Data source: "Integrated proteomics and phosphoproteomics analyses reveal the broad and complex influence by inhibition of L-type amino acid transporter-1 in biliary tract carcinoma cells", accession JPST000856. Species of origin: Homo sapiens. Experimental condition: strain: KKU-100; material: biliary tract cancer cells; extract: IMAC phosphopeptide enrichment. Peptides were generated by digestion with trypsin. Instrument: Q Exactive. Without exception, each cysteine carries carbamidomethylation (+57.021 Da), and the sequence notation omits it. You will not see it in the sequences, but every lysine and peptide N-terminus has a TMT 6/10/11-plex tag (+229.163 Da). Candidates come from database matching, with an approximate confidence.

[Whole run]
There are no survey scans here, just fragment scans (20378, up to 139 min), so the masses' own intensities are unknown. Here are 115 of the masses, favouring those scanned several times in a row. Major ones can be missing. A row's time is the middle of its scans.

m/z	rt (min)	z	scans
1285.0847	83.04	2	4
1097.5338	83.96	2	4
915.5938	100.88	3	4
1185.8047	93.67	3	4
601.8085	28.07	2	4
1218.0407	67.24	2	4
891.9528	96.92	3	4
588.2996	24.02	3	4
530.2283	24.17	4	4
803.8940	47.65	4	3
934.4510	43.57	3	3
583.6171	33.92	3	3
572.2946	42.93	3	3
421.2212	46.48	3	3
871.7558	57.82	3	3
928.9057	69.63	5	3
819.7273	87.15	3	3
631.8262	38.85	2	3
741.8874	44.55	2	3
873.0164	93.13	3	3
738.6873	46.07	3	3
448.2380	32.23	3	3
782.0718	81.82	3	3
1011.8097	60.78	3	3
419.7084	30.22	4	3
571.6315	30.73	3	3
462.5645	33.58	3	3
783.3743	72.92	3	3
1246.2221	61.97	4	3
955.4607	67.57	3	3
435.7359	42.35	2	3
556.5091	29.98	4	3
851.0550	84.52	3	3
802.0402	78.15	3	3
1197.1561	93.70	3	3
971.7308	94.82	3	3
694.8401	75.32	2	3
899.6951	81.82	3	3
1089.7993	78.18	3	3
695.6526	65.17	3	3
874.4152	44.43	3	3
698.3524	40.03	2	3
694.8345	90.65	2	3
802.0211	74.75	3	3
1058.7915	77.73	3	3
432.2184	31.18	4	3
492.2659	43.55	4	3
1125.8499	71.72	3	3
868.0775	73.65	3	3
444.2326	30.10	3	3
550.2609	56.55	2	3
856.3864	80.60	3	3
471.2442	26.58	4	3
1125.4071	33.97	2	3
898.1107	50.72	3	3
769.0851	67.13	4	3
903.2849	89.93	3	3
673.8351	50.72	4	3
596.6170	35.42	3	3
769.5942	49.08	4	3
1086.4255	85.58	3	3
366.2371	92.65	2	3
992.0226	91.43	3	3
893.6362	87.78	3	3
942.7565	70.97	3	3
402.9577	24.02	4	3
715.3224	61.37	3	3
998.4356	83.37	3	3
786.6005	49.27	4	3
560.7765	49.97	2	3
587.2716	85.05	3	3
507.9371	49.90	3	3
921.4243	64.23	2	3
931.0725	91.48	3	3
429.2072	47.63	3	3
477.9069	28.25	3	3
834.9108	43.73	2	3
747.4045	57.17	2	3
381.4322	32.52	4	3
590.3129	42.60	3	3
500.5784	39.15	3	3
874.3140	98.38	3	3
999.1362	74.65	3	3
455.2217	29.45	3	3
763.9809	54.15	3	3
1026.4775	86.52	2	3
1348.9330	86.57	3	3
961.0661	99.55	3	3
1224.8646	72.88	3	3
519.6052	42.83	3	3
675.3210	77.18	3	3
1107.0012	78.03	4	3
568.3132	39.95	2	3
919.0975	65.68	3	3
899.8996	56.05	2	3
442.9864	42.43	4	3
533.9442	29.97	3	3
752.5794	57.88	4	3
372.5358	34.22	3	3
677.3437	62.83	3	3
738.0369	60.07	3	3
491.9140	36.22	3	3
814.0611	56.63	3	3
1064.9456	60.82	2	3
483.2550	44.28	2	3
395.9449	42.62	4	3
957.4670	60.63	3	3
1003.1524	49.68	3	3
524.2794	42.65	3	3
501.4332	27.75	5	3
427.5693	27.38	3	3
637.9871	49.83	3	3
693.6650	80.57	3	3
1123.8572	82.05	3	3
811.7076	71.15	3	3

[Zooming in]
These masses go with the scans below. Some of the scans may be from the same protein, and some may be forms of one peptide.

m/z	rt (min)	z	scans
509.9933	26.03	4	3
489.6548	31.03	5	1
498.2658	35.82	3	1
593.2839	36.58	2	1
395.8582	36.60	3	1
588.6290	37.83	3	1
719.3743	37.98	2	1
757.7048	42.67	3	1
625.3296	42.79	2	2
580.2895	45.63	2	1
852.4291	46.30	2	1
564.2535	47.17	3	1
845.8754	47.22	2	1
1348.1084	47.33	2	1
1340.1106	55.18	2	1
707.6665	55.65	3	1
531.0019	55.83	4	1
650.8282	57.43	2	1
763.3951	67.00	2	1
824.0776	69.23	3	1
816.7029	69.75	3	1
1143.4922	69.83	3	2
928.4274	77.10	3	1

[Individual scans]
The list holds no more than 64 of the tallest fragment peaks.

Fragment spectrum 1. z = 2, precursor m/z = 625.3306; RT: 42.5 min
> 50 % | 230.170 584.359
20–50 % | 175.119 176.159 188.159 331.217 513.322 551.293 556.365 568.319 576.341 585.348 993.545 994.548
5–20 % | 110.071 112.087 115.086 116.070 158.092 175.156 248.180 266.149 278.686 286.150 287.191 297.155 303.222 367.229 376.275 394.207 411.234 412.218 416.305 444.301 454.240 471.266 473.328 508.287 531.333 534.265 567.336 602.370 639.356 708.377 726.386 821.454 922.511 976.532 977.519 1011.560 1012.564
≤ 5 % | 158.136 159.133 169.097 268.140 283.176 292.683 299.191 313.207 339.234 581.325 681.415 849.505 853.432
Interpreted peaks:
y1	175.119
y4	471.266
y5	568.319
y6	639.356
b1	331.217
b2	444.301
y1-NH3	158.092
y2-NH3	286.150
y4-NH3	454.240
y5-NH3	551.293
y7-H3PO4	708.377
y8-H3PO4	821.454
y8-H3PO4^2	411.234
b3-H3PO4	513.322
b4-H3PO4	584.359
b5-H3PO4	681.415
b7-H3PO4	849.505
a1	303.222
a2	416.305
parent-H3PO4^2	576.341
int(APP)	266.149
int(PAQ)	297.155
int(PPAQ)	394.207
imm. R-NH3	112.087
whole tag	230.170
Suggested sequence: TLS[Phospho]APPAQR
Estimated probability: 0.99
Lower-ranked matches: -

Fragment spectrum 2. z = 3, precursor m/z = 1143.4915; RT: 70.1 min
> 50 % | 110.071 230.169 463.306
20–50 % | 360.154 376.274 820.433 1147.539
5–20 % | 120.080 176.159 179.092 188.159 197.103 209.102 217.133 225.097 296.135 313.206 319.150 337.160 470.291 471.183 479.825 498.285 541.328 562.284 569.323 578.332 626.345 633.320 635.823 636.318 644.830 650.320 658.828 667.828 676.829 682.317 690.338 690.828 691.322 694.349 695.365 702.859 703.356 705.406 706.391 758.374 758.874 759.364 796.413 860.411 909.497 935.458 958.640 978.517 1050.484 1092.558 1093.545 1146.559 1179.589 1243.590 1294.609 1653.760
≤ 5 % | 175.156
Interpreted peaks:
y1	376.274
y2	463.306
y3	578.332
y4	706.391
y5	820.433
y6	935.458
y7	1050.484
y8	1147.539
y9	1294.609
y12	1653.760
b3	562.284
b4	633.320
b5	690.338
b3-CH4SO	498.285
b4-CH4SO	569.323
b5-CH4SO	626.345
b6-H2O	759.364
b7-H3PO4	860.411
int(SH-CO)	197.103
int(HA)	209.102
int(SH)	225.097
int(SHA)	296.135
int(HAQ)	337.160
int(PFD)	360.154
imm. H	110.071
imm. F	120.080
whole tag	230.169
Suggested sequence: M[Oxidation]GQAGST[Phospho]IS[Phospho]NSHAQPFDFPDDNQN[Deamidated]SK
Estimated probability: 0.90
Lower-ranked matches: -

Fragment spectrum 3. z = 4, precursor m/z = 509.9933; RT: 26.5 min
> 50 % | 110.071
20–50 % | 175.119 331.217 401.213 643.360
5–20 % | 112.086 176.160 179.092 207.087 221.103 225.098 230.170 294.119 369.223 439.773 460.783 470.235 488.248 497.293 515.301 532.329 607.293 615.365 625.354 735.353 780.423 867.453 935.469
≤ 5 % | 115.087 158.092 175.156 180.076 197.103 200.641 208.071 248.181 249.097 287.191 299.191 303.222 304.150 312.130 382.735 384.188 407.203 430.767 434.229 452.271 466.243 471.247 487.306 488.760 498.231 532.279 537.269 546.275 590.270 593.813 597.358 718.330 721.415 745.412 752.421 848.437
Interpreted peaks:
y1	175.119
y3	401.213
b1	331.217
b3	515.301
b4	643.360
b5	780.423
b6	867.453
b6^2	434.229
b8^2	546.275
y1-NH3	158.092
y3-NH3	384.188
y4-H3PO4	470.235
y5-H3PO4	607.293
y5-H3PO4^2	304.150
y6-H3PO4	735.353
y7-H3PO4	848.437
y8-H3PO4	935.469
b3-H2O	497.293
b4-H2O	625.354
b8-H2O^2	537.269
b9-H2O^2	593.813
a1	303.222
a3	487.306
a4	615.365
a5	752.421
int(HS-CO)	197.103
int(HS-H2O)	207.087
int(HS)	225.098
int(SHS-H2O)	294.119
int(SHS)	312.130
int(HSIQ)	466.243
imm. H	110.071
imm. R-NH3	112.086
whole tag	230.170
Suggested sequence: TPSQHSHSIQHS[Phospho]PER
Estimated probability: 0.99
Lower-ranked matches: -

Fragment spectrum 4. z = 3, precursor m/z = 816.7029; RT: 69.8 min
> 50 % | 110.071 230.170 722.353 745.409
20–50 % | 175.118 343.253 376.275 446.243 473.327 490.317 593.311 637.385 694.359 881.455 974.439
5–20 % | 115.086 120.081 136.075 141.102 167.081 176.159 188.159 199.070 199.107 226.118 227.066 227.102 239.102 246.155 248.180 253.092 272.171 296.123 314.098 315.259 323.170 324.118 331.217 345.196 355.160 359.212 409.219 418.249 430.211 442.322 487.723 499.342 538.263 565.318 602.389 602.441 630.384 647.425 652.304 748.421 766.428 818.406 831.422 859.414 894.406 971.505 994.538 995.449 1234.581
Interpreted peaks:
y1	376.275
y2	490.317
y3	637.385
y4	766.428
y5	881.455
y6	994.538
b1	345.196
b2	446.243
b3	593.311
b4	722.353
b5	859.414
b5^2	430.211
b6	974.439
b6^2	487.723
y4-H2O	748.421
a2	418.249
a3	565.318
a4	694.359
a5	831.422
imm. H	110.071
imm. F	120.081
whole tag	230.170
Suggested sequence: DTFEHDPSES[Phospho]IDEFNK
Estimated probability: 0.50
Lower-ranked matches: DTFEHDPS[Phospho]ESIDEFNK [0.50]

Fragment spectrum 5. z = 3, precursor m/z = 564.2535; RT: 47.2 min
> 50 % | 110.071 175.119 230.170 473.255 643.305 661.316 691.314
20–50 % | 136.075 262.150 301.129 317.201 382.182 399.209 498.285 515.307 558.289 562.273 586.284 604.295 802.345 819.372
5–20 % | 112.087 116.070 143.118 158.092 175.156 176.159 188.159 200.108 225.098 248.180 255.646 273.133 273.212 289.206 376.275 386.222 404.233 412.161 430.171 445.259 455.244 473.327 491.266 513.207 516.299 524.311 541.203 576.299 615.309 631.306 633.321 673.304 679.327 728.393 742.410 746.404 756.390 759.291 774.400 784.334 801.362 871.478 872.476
Interpreted peaks:
y1	175.119
y2	262.150
y3	399.209
y3^2	200.108
y4	562.273
y5	691.314
y6	819.372
b1	317.201
b2	404.233
b5	759.291
y1-NH3	158.092
y3-NH3	382.182
y5-H2O	673.304
y6-H2O	801.362
y6-NH3	802.345
b2-H2O	386.222
b3-H3PO4	473.255
b4-H3PO4	604.295
b5-H3PO4	661.316
b6-H3PO4	774.400
a1	289.206
int(HS)	225.098
int(YH-CO)	273.133
int(YH)	301.129
int(EYH-H2O)	412.161
int(EYH)	430.171
imm. H	110.071
imm. R-NH3	112.087
imm. Y	136.075
whole tag	230.170
Suggested sequence: SSS[Phospho]MGLQEYHSR
Estimated probability: 0.95
Lower-ranked matches: -

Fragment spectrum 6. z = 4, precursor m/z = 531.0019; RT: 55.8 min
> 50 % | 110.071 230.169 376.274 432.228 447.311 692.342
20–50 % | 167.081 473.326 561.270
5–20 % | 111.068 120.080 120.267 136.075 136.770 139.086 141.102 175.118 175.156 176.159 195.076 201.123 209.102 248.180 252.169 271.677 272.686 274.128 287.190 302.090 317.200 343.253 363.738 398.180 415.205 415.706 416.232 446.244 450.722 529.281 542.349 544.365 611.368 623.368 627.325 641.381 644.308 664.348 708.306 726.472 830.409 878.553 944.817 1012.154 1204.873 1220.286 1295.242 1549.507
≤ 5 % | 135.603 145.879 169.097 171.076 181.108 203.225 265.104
Interpreted peaks:
y1	376.274
y2	447.311
y3	544.365
y3^2	272.686
b1	317.200
b2	432.228
b3	529.281
b4	692.342
b5^2	415.205
b6^2	450.722
y5-H3PO4	726.472
y5-H3PO4^2	363.738
a4	664.348
int(PA-CO)	141.102
int(PA)	169.097
int(HA-CO)	181.108
int(HA)	209.102
int(PYH)	398.180
imm. H	110.071
imm. Y	136.075
whole tag	230.169
b5^2 13C	415.706
Suggested sequence: SDPYHATS[Phospho]GALS[Phospho]PAK picked at isotope +1
Estimated probability: 0.50
Lower-ranked matches: SDPYHAT[Phospho]SGALS[Phospho]PAK picked at isotope +1 [0.40]

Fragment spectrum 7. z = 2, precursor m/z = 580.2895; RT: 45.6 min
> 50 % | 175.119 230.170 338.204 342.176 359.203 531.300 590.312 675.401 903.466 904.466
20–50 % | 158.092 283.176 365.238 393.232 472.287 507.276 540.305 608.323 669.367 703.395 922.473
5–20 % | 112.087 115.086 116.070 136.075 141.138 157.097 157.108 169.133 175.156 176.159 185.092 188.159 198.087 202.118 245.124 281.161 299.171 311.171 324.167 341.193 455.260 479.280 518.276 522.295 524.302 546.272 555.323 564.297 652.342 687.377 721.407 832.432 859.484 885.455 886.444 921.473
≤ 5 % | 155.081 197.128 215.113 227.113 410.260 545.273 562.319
Interpreted peaks:
y1	175.119
y3	359.203
y4	472.287
b1	393.232
b2	507.276
y1-H2O	157.108
y1-NH3	158.092
y2-NH3	245.124
y3-H2O	341.193
y3-NH3	342.176
y4-NH3	455.260
y5-H3PO4	555.323
y6-H3PO4	669.367
b3-H3PO4	590.312
b4-H3PO4	703.395
a1	365.238
a2	479.280
parent-H3PO4^2	531.300
int(PS-CO)	157.097
int(PS)	185.092
imm. R-NH3	112.087
imm. Y	136.075
whole tag	230.170
Suggested sequence: YNT[Phospho]LPSR
Estimated probability: 0.98
Lower-ranked matches: -

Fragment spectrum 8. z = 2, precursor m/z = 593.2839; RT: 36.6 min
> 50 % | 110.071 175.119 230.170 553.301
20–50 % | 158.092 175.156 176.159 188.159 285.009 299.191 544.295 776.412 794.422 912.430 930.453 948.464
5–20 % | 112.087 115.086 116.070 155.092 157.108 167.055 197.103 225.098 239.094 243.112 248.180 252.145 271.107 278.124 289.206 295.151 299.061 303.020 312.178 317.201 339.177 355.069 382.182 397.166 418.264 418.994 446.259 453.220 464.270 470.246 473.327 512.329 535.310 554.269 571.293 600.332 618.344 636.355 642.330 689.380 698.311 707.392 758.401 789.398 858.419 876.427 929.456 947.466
Interpreted peaks:
y1	175.119
y2	312.178
y4	470.246
y5	571.293
y6	642.330
y7	789.398
b1	397.166
y1-H2O	157.108
y1-NH3	158.092
y2-NH3	295.151
y3-NH3	382.182
y4-NH3	453.220
y5-NH3	554.269
b2-H3PO4	446.259
b4-H3PO4	618.344
b4-H2O	698.311
b5-H3PO4	689.380
b6-H3PO4	776.412
parent-H3PO4^2	544.295
imm. H	110.071
imm. R-NH3	112.087
whole tag	230.170
Suggested sequence: S[Phospho]FATASHR
Estimated probability: 0.99
Lower-ranked matches: -

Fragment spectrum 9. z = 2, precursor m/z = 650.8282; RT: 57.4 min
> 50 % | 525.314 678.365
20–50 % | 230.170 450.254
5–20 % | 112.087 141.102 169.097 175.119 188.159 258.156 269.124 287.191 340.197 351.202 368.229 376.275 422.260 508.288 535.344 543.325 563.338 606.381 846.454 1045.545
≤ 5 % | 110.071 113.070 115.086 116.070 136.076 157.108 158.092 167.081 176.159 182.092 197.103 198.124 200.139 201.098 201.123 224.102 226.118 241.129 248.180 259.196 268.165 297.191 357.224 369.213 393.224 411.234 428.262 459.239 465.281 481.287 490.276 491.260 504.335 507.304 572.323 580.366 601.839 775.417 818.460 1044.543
Interpreted peaks:
y1	175.119
b1	287.191
b2	450.254
b3	563.338
b4	678.365
b5	775.417
b6	846.454
y1-H2O	157.108
y1-NH3	158.092
y2-H3PO4	258.156
y3-H3PO4	357.224
y4-H3PO4	428.262
y5-H3PO4	525.314
a1	259.196
a2	422.260
a3	535.344
a6	818.460
parent-H3PO4^2	601.839
int(PA-CO)	141.102
int(PA)	169.097
int(PAV)	268.165
imm. R-NH3	112.087
imm. Y	136.076
whole tag	230.170
Suggested sequence: GYLDPAVT[Phospho]R
Estimated probability: 0.99
Lower-ranked matches: -

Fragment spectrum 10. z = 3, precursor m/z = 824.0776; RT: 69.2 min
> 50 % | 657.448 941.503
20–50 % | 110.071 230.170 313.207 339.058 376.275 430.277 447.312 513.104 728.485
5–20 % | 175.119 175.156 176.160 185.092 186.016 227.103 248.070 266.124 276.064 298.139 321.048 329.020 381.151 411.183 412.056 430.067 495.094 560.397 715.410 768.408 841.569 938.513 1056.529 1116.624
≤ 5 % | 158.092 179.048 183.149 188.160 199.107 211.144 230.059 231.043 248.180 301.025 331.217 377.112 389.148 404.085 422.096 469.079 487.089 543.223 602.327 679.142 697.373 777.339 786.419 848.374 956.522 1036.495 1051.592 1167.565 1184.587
Interpreted peaks:
y1	175.119
y4	430.277
y6	602.327
y7	715.410
y9	941.503
y10	1056.529
y11	1184.587
b1	411.183
b8	1036.495
y1-NH3	158.092
y11-NH3	1167.565
b5-H3PO4	697.373
b5-H2O	777.339
b6-H3PO4	768.408
b6-H2O	848.374
b8-H3PO4	938.513
b9-H3PO4	1051.592
int(PEA)	298.139
int(HQD)	381.151
imm. H	110.071
whole tag	230.170
Suggested sequence: T[Phospho]PEASAIGLHQDPELGDAALR
Estimated probability: 0.90
Lower-ranked matches: TPEAS[Phospho]AIGLHQDPELGDAALR [0.10]

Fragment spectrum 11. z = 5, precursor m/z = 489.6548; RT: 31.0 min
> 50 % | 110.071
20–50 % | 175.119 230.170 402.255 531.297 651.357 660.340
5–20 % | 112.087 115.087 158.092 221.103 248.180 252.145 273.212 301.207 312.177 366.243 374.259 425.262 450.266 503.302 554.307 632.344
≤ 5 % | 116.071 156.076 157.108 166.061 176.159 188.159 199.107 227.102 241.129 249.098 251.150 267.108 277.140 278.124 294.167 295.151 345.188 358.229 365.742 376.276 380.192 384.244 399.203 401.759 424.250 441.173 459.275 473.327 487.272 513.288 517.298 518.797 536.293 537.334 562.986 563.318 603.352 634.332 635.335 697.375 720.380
Interpreted peaks:
y1	175.119
y2	312.177
y3	425.262
y4	554.307
y5	651.357
b1	301.207
b2	402.255
b3	531.297
b4	660.340
b5^2	399.203
y1-H2O	157.108
y1-NH3	158.092
y2-H2O	294.167
y2-NH3	295.151
y4-H2O	536.293
y5-NH3	634.332
y6-H3PO4	720.380
y8-H3PO4^2	603.352
b2-H2O	384.244
b3-H2O	513.288
a1	273.212
a2	374.259
a3	503.302
a4	632.344
int(PE-CO)	199.107
int(PE)	227.102
int(EH-H2O)	249.098
int(IH)	251.150
int(EH)	267.108
int(STR)	345.188
int(EIH)	380.192
imm. H	110.071
imm. R-NH3	112.087
whole tag	230.170
Suggested sequence: ATEEHSTRQKS[Phospho]PEIHR
Estimated probability: 0.95
Lower-ranked matches: -

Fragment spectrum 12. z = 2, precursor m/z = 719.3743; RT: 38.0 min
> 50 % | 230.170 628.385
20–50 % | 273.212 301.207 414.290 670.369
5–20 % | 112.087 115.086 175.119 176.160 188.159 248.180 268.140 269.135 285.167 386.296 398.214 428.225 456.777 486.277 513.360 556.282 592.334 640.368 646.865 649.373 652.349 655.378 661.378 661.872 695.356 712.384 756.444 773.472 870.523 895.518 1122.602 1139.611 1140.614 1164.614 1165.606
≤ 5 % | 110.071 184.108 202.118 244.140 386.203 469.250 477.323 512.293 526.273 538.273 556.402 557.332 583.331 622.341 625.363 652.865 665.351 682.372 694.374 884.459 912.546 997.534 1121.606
Interpreted peaks:
y1	175.119
b1	301.207
b2	414.290
b3	513.360
b4	628.385
b5	756.444
b6	912.546
b6^2	456.777
y2-H3PO4	244.140
y4-H3PO4	428.225
y6-H3PO4	712.384
b6-NH3	895.518
b9-H3PO4^2	583.331
a1	273.212
a2	386.296
int(QR)	285.167
int(QRPS)	469.250
imm. R-NH3	112.087
whole tag	230.170
Suggested sequence: AIVDQRPSS[Phospho]R
Estimated probability: 0.85
Lower-ranked matches: AIVDQRPS[Phospho]SR [0.10]

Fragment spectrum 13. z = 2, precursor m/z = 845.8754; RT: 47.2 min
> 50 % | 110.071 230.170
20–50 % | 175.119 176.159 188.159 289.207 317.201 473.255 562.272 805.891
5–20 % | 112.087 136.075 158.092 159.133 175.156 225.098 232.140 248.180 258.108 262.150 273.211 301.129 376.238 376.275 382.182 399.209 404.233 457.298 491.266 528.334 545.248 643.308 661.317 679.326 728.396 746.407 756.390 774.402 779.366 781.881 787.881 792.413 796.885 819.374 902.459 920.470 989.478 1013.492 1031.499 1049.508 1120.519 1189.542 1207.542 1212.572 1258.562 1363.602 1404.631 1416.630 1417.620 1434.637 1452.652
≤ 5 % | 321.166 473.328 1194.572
Same neutral mass as scan 5, in a different charge state and at about the same time. Recurring here: scan 5's b1, b2, y1, y2, y3, y4 and y6.
Interpreted peaks:
y1	175.119
y2	262.150
y3	399.209
y4	562.272
y6	819.374
y8	989.478
y9	1120.519
b1	317.201
b2	404.233
y1-NH3	158.092
y3-NH3	382.182
y4-NH3	545.248
y10-H3PO4	1189.542
b3-H3PO4	473.255
b5-H3PO4	661.317
b6-H3PO4	774.402
b7-H3PO4	902.459
b8-H3PO4	1031.499
b9-H3PO4	1194.572
a1	289.207
a2	376.238
parent-H3PO4^2	796.885
int(HS)	225.098
int(QE)	258.108
int(YH)	301.129
imm. H	110.071
imm. R-NH3	112.087
imm. Y	136.075
whole tag	230.170
Suggested sequence: SSS[Phospho]MGLQEYHSR
Estimated probability: 0.95
Lower-ranked matches: -

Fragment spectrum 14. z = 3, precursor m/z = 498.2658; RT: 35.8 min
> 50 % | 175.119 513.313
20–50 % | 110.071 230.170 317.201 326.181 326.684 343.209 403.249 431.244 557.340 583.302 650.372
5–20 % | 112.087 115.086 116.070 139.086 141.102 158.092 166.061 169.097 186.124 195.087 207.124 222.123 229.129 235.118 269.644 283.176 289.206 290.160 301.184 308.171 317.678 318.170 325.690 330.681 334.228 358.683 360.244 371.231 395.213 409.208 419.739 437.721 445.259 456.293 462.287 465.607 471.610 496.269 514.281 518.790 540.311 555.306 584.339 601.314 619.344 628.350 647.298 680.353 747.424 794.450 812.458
Interpreted peaks:
y1	175.119
y5	513.313
y6^2	330.681
b1	317.201
y1-NH3	158.092
y2-NH3	229.129
a1	289.206
imm. R-NH3	112.087
whole tag	230.170
Suggested sequence: SCGVISM[Oxidation]PVAAR
Estimated probability: 0.90
Lower-ranked matches: -

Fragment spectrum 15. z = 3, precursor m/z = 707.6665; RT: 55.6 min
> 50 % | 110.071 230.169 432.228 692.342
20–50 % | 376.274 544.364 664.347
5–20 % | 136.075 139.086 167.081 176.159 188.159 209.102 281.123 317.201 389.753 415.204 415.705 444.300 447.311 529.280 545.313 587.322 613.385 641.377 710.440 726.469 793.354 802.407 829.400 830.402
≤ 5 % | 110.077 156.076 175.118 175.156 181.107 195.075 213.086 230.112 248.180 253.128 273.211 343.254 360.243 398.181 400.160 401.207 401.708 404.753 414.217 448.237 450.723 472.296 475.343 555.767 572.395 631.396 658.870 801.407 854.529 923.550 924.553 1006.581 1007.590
Interpreted peaks:
y1	376.274
y2	447.311
y3	544.364
b1	317.201
b2	432.228
b3	529.280
b4	692.342
b5	829.400
b5^2	415.204
b6^2	450.723
y4-H3PO4	613.385
y5-H3PO4	726.469
y7-H3PO4	854.529
b2-H2O	414.217
a4	664.347
a5	801.407
int(HA-CO)	181.107
int(HA)	209.102
int(DP)	213.086
int(PYH)	398.181
imm. H	110.071
imm. Y	136.075
whole tag	230.169
b5^2 13C	415.705
a5 13C	802.407
b5 13C	830.402
Suggested sequence: SDPYHAT[Phospho]SGALS[Phospho]PAK picked at isotope +1
Estimated probability: 0.50
Lower-ranked matches: SDPYHATS[Phospho]GALS[Phospho]PAK picked at isotope +1 [0.45]

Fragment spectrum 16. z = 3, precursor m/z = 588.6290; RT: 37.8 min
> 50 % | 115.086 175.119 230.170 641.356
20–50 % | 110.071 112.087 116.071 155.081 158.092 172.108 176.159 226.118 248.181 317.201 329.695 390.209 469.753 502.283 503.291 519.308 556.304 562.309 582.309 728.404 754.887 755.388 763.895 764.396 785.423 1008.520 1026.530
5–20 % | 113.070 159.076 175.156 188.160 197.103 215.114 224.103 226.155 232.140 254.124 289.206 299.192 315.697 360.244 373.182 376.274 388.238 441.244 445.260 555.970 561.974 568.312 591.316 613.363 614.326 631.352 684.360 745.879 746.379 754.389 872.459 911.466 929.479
Interpreted peaks:
y1	175.119
y2	232.140
y4	390.209
y5	503.291
y6	631.352
y7	728.404
y8	785.423
b1	317.201
b2	388.238
b3	445.260
b4	502.283
b5^2	329.695
y1-NH3	158.092
y2-NH3	215.114
y4-NH3	373.182
y6-NH3	614.326
y10-H3PO4	911.466
y11-H3PO4	1008.520
b5-NH3	641.356
b8-H3PO4^2	441.244
b9-H3PO4^2	469.753
b11-H3PO4^2	582.309
a1	289.206
a2	360.244
parent-H3PO4^3	555.970
int(PG)	155.081
int(GT)	159.076
int(PQ)	226.118
imm. R-NH3	112.087
whole tag	230.170
parent-H3PO4^3 13C	556.304
Suggested sequence: SAGGRPGS[Phospho]GPQLGTGR
Estimated probability: 0.99
Lower-ranked matches: -

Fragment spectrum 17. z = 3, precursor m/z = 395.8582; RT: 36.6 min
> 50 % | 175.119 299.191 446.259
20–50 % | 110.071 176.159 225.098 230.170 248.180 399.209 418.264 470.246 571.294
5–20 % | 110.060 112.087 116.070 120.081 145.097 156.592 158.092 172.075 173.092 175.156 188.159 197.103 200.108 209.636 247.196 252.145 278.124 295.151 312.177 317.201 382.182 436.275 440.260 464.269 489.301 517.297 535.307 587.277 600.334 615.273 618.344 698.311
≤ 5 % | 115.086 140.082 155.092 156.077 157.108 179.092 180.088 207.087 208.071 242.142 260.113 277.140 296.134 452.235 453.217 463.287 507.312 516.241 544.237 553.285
Same neutral mass as scan 8, at another charge and at about the same time. The peaks in common include that scan's y1, y2, y4 and y5.
Interpreted peaks:
y1	175.119
y2	312.177
y2^2	156.592
y3	399.209
y3^2	200.108
y4	470.246
y5	571.294
b2	544.237
b3	615.273
y1-H2O	157.108
y1-NH3	158.092
y2-NH3	295.151
y3-NH3	382.182
y4-H2O	452.235
y4-NH3	453.217
y5-H2O	553.285
b2-H3PO4	446.259
b3-H3PO4	517.297
b4-H3PO4	618.344
b4-H2O	698.311
a2	516.241
a3	587.277
int(AT-CO)	145.097
int(AT)	173.092
int(SH-CO)	197.103
int(SH-H2O)	207.087
int(SH)	225.098
int(ASH-H2O)	278.124
int(ASH)	296.134
imm. H	110.071
imm. R-NH3	112.087
imm. F	120.081
whole tag	230.170
Suggested sequence: S[Phospho]FATASHR
Estimated probability: 0.99
Lower-ranked matches: -

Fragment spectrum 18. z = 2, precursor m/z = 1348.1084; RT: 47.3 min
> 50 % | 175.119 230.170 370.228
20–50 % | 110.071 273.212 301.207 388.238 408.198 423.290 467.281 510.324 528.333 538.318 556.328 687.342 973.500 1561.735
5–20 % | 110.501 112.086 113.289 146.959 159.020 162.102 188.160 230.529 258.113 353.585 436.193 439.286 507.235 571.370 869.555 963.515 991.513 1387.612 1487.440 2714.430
Interpreted peaks:
y1	175.119
b1	301.207
b2	388.238
b4	556.328
b9	991.513
b2-H2O	370.228
b3-H2O	467.281
b4-H2O	538.318
b9-H2O	973.500
a1	273.212
a4	528.333
a9	963.515
int(PGSGH)	436.193
imm. H	110.071
imm. R-NH3	112.086
whole tag	230.170
Suggested sequence: ASPAPGSGHPEGPGAHLDM[Oxidation]NS[Phospho]LDR
Estimated probability: 0.40
Lower-ranked matches: AS[Phospho]PAPGSGHPEGPGAHLDM[Oxidation]NSLDR [0.15]; ASPAPGS[Phospho]GHPEGPGAHLDM[Oxidation]NSLDR [0.05]

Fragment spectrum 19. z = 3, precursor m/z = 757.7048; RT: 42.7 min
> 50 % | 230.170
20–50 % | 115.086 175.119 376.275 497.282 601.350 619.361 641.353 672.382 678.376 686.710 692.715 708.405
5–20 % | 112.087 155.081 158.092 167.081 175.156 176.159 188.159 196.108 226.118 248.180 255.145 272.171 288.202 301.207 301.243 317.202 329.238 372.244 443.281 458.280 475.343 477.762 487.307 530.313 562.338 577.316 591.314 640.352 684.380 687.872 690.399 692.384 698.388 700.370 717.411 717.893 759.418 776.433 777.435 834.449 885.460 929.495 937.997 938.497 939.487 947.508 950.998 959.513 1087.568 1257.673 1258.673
Interpreted peaks:
y1	175.119
y2	288.202
b1	317.202
b11^2	591.314
y1-NH3	158.092
b5-NH3	641.353
b9-H2O	938.497
b9-NH3	939.487
b14-H3PO4^2	717.893
imm. R-NH3	112.087
whole tag	230.170
Suggested sequence: SAGGRPGSGPQLGT[Phospho]GRGT[Phospho]LR
Estimated probability: 0.80
Lower-ranked matches: SAGGRPGS[Phospho]GPQLGTGRGT[Phospho]LR [0.05]

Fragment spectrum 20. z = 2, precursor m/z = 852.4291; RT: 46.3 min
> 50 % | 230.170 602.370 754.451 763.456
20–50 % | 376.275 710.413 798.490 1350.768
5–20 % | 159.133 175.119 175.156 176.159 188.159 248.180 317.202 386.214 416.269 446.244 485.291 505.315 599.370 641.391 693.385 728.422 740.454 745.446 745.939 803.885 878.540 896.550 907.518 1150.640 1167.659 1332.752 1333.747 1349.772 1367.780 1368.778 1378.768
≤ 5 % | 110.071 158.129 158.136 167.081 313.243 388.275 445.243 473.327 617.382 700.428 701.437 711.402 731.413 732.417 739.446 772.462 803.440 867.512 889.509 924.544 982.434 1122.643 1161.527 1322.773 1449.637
Interpreted peaks:
y1	376.275
y2	505.315
y3	602.370
y4	701.437
y5	798.490
b1	317.202
b2	416.269
y6-H3PO4	867.512
b3-H3PO4	485.291
b4-H3PO4	641.391
a2	388.275
parent-H3PO4^2	803.440
whole tag	230.170
Suggested sequence: SVS[Phospho]RS[Phospho]PVPEK
Estimated probability: 0.99
Lower-ranked matches: -

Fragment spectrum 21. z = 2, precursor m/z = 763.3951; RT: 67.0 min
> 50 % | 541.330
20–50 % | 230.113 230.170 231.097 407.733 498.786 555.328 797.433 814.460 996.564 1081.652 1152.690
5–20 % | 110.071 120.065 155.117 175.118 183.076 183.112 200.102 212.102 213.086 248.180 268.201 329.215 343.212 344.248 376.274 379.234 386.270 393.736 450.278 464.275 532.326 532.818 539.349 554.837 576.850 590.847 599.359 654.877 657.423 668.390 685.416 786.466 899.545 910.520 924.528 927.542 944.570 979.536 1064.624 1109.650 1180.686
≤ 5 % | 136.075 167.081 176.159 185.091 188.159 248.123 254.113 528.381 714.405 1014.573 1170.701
Interpreted peaks:
y1	120.065
y2	248.123
b1	386.270
b4	685.416
b5	814.460
b5^2	407.733
b6	927.542
b6^2	464.275
y2-H2O	230.113
y2-NH3	231.097
b3-NH3	539.349
b4-NH3	668.390
b5-NH3	797.433
b6-NH3	910.520
b7-H3PO4	996.564
b7-H3PO4^2	498.786
b8-H3PO4	1109.650
b8-H3PO4^2	555.328
b9-H3PO4	1180.686
b9-H3PO4^2	590.847
b10-H3PO4^2	654.877
a3	528.381
a4	657.423
a5	786.466
a6	899.545
parent-H3PO4^2	714.405
int(AQ)	200.102
whole tag	230.170
Suggested sequence: RGLEELS[Phospho]LAQT
Estimated probability: 0.99
Lower-ranked matches: -

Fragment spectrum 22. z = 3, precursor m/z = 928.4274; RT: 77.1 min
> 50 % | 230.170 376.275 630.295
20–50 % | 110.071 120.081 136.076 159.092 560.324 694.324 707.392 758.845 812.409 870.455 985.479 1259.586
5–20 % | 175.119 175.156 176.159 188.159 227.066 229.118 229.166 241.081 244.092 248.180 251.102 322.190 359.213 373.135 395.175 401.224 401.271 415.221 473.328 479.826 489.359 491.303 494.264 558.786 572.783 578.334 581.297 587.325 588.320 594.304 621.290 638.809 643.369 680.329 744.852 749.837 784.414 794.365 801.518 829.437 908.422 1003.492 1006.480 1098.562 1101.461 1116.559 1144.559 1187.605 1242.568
Interpreted peaks:
y1	376.275
y2	491.303
b4	643.369
b4^2	322.190
b6	829.437
b6^2	415.221
b8	1144.559
b8^2	572.783
b9	1259.586
b9^2	630.295
b10^2	694.324
b11^2	758.845
b12^2	794.365
b14^2	908.422
y3-H3PO4	560.324
y4-H3PO4	707.392
y5-H3PO4	870.455
y6-H3PO4	985.479
y7-H3PO4	1098.562
b6-NH3	812.409
b9-NH3	1242.568
b9-H2O^2	621.290
b11-H2O^2	749.837
a8	1116.559
int(LD)	229.118
int(DQ)	244.092
int(EDQ)	373.135
imm. F	120.081
imm. Y	136.076
imm. W	159.092
whole tag	230.170
Suggested sequence: GRAEGEWEDQEALDYFS[Phospho]DK
Estimated probability: 0.99
Lower-ranked matches: -

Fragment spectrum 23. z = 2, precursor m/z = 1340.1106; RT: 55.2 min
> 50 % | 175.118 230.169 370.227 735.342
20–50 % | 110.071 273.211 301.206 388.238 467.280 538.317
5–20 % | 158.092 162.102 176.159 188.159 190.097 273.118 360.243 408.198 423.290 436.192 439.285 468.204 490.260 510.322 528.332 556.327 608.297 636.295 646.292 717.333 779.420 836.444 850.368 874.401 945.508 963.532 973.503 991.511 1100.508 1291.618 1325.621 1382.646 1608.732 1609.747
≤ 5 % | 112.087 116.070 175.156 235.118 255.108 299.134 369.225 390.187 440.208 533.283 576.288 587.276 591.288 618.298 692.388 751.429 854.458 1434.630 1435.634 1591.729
Interpreted peaks:
y1	175.118
y4	490.260
y6	735.342
y7	850.368
y9	1100.508
y12	1325.621
y13	1382.646
y15	1608.732
b1	301.206
b2	468.204
b4	636.295
y1-NH3	158.092
y2-NH3	273.118
y5-NH3	587.276
y6-H2O	717.333
b2-H3PO4	370.227
b3-H3PO4	467.280
b4-H3PO4	538.317
b6-H3PO4	692.388
b7-H3PO4	779.420
b8-H3PO4	836.444
b9-H3PO4	973.503
a1	273.211
a2	440.208
a4	608.297
int(HP)	235.118
int(PGSG)	299.134
int(PGSGH)	436.192
int(PGAHLD)	591.288
imm. H	110.071
imm. R-NH3	112.087
whole tag	230.169
y15 13C	1609.747
Suggested sequence: AS[Phospho]PAPGSGHPEGPGAHLDMNSLDR
Estimated probability: 0.99
Lower-ranked matches: -

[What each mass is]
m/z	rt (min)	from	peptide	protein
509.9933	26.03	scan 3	TPSQHSHSIQHS[Phospho]PER	BCLAF1
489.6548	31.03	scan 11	ATEEHSTRQKS[Phospho]PEIHR	BCLAF1
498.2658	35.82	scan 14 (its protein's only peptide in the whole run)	SCGVISM[Oxidation]PVAAR	TRAPPC10 (rests on one peptide)
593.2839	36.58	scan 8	S[Phospho]FATASHR	BCLAF1
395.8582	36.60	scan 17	S[Phospho]FATASHR	BCLAF1
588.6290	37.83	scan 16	SAGGRPGS[Phospho]GPQLGTGR	GIPC1
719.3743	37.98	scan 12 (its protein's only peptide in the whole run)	AIVDQRPSS[Phospho]R (site uncertain)	GJA1 (rests on one peptide)
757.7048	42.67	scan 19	SAGGRPGSGPQLGT[Phospho]GRGT[Phospho]LR (site uncertain)	GIPC1
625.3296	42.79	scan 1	TLS[Phospho]APPAQR	PRICKLE3
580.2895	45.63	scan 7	YNT[Phospho]LPSR	FMNL2
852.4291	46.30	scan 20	SVS[Phospho]RS[Phospho]PVPEK	SRSF5
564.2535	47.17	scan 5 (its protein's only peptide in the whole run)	SSS[Phospho]MGLQEYHSR	RAB11FIP3 (rests on one peptide)
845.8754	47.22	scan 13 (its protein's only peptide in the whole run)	SSS[Phospho]MGLQEYHSR	RAB11FIP3 (rests on one peptide)
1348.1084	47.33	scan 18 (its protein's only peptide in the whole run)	ASPAPGSGHPEGPGAHLDM[Oxidation]NS[Phospho]LDR (only a guess)	TOMM70, if the peptide is right (rests on one peptide)
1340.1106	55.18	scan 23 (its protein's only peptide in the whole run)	AS[Phospho]PAPGSGHPEGPGAHLDMNSLDR	TOMM70 (rests on one peptide)
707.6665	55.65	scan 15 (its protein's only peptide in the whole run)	SDPYHAT[Phospho]SGALS[Phospho]PAK picked at isotope +1 (site uncertain)	GJA1 (rests on one peptide)
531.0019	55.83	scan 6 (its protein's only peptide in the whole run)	SDPYHATS[Phospho]GALS[Phospho]PAK picked at isotope +1 (site uncertain)	GJA1 (rests on one peptide)
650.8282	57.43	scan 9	GYLDPAVT[Phospho]R	FMNL2
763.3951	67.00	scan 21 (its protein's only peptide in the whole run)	RGLEELS[Phospho]LAQT	CLCN7 (rests on one peptide)
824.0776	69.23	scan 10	T[Phospho]PEASAIGLHQDPELGDAALR (site uncertain)	MTMR3
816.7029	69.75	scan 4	DTFEHDPSES[Phospho]IDEFNK (site uncertain)	BCLAF1
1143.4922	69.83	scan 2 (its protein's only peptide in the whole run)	M[Oxidation]GQAGST[Phospho]IS[Phospho]NSHAQPFDFPDDNQN[Deamidated]SK	GJA1 (rests on one peptide)
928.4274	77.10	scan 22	GRAEGEWEDQEALDYFS[Phospho]DK	BCLAF1

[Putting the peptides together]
- Scans 2, 6, 12 and 15: 3 peptides of Gap junction alpha-1 protein (GJA1, P17302). These scans cover residues 244-258, 320-345 and 357-366 of its 382 residues.
- Scans 3, 4, 8, 11, 17 and 22: 5 peptides of Bcl-2-associated transcription factor 1 (BCLAF1, Q9NYF8). These scans cover residues 189-204, 257-271, 369-387, 422-429 and 638-653 of its 920 residues.
- Scans 7 and 9: 2 peptides of Formin-like protein 2 (FMNL2, Q96PY5). These scans cover residues 85-93 and 200-206 of its 1086 residues.
- Scans 16 and 19: 2 peptides of PDZ domain-containing protein GIPC1 (GIPC1, O14908). These scans cover residues 225-244 of its 333 residues.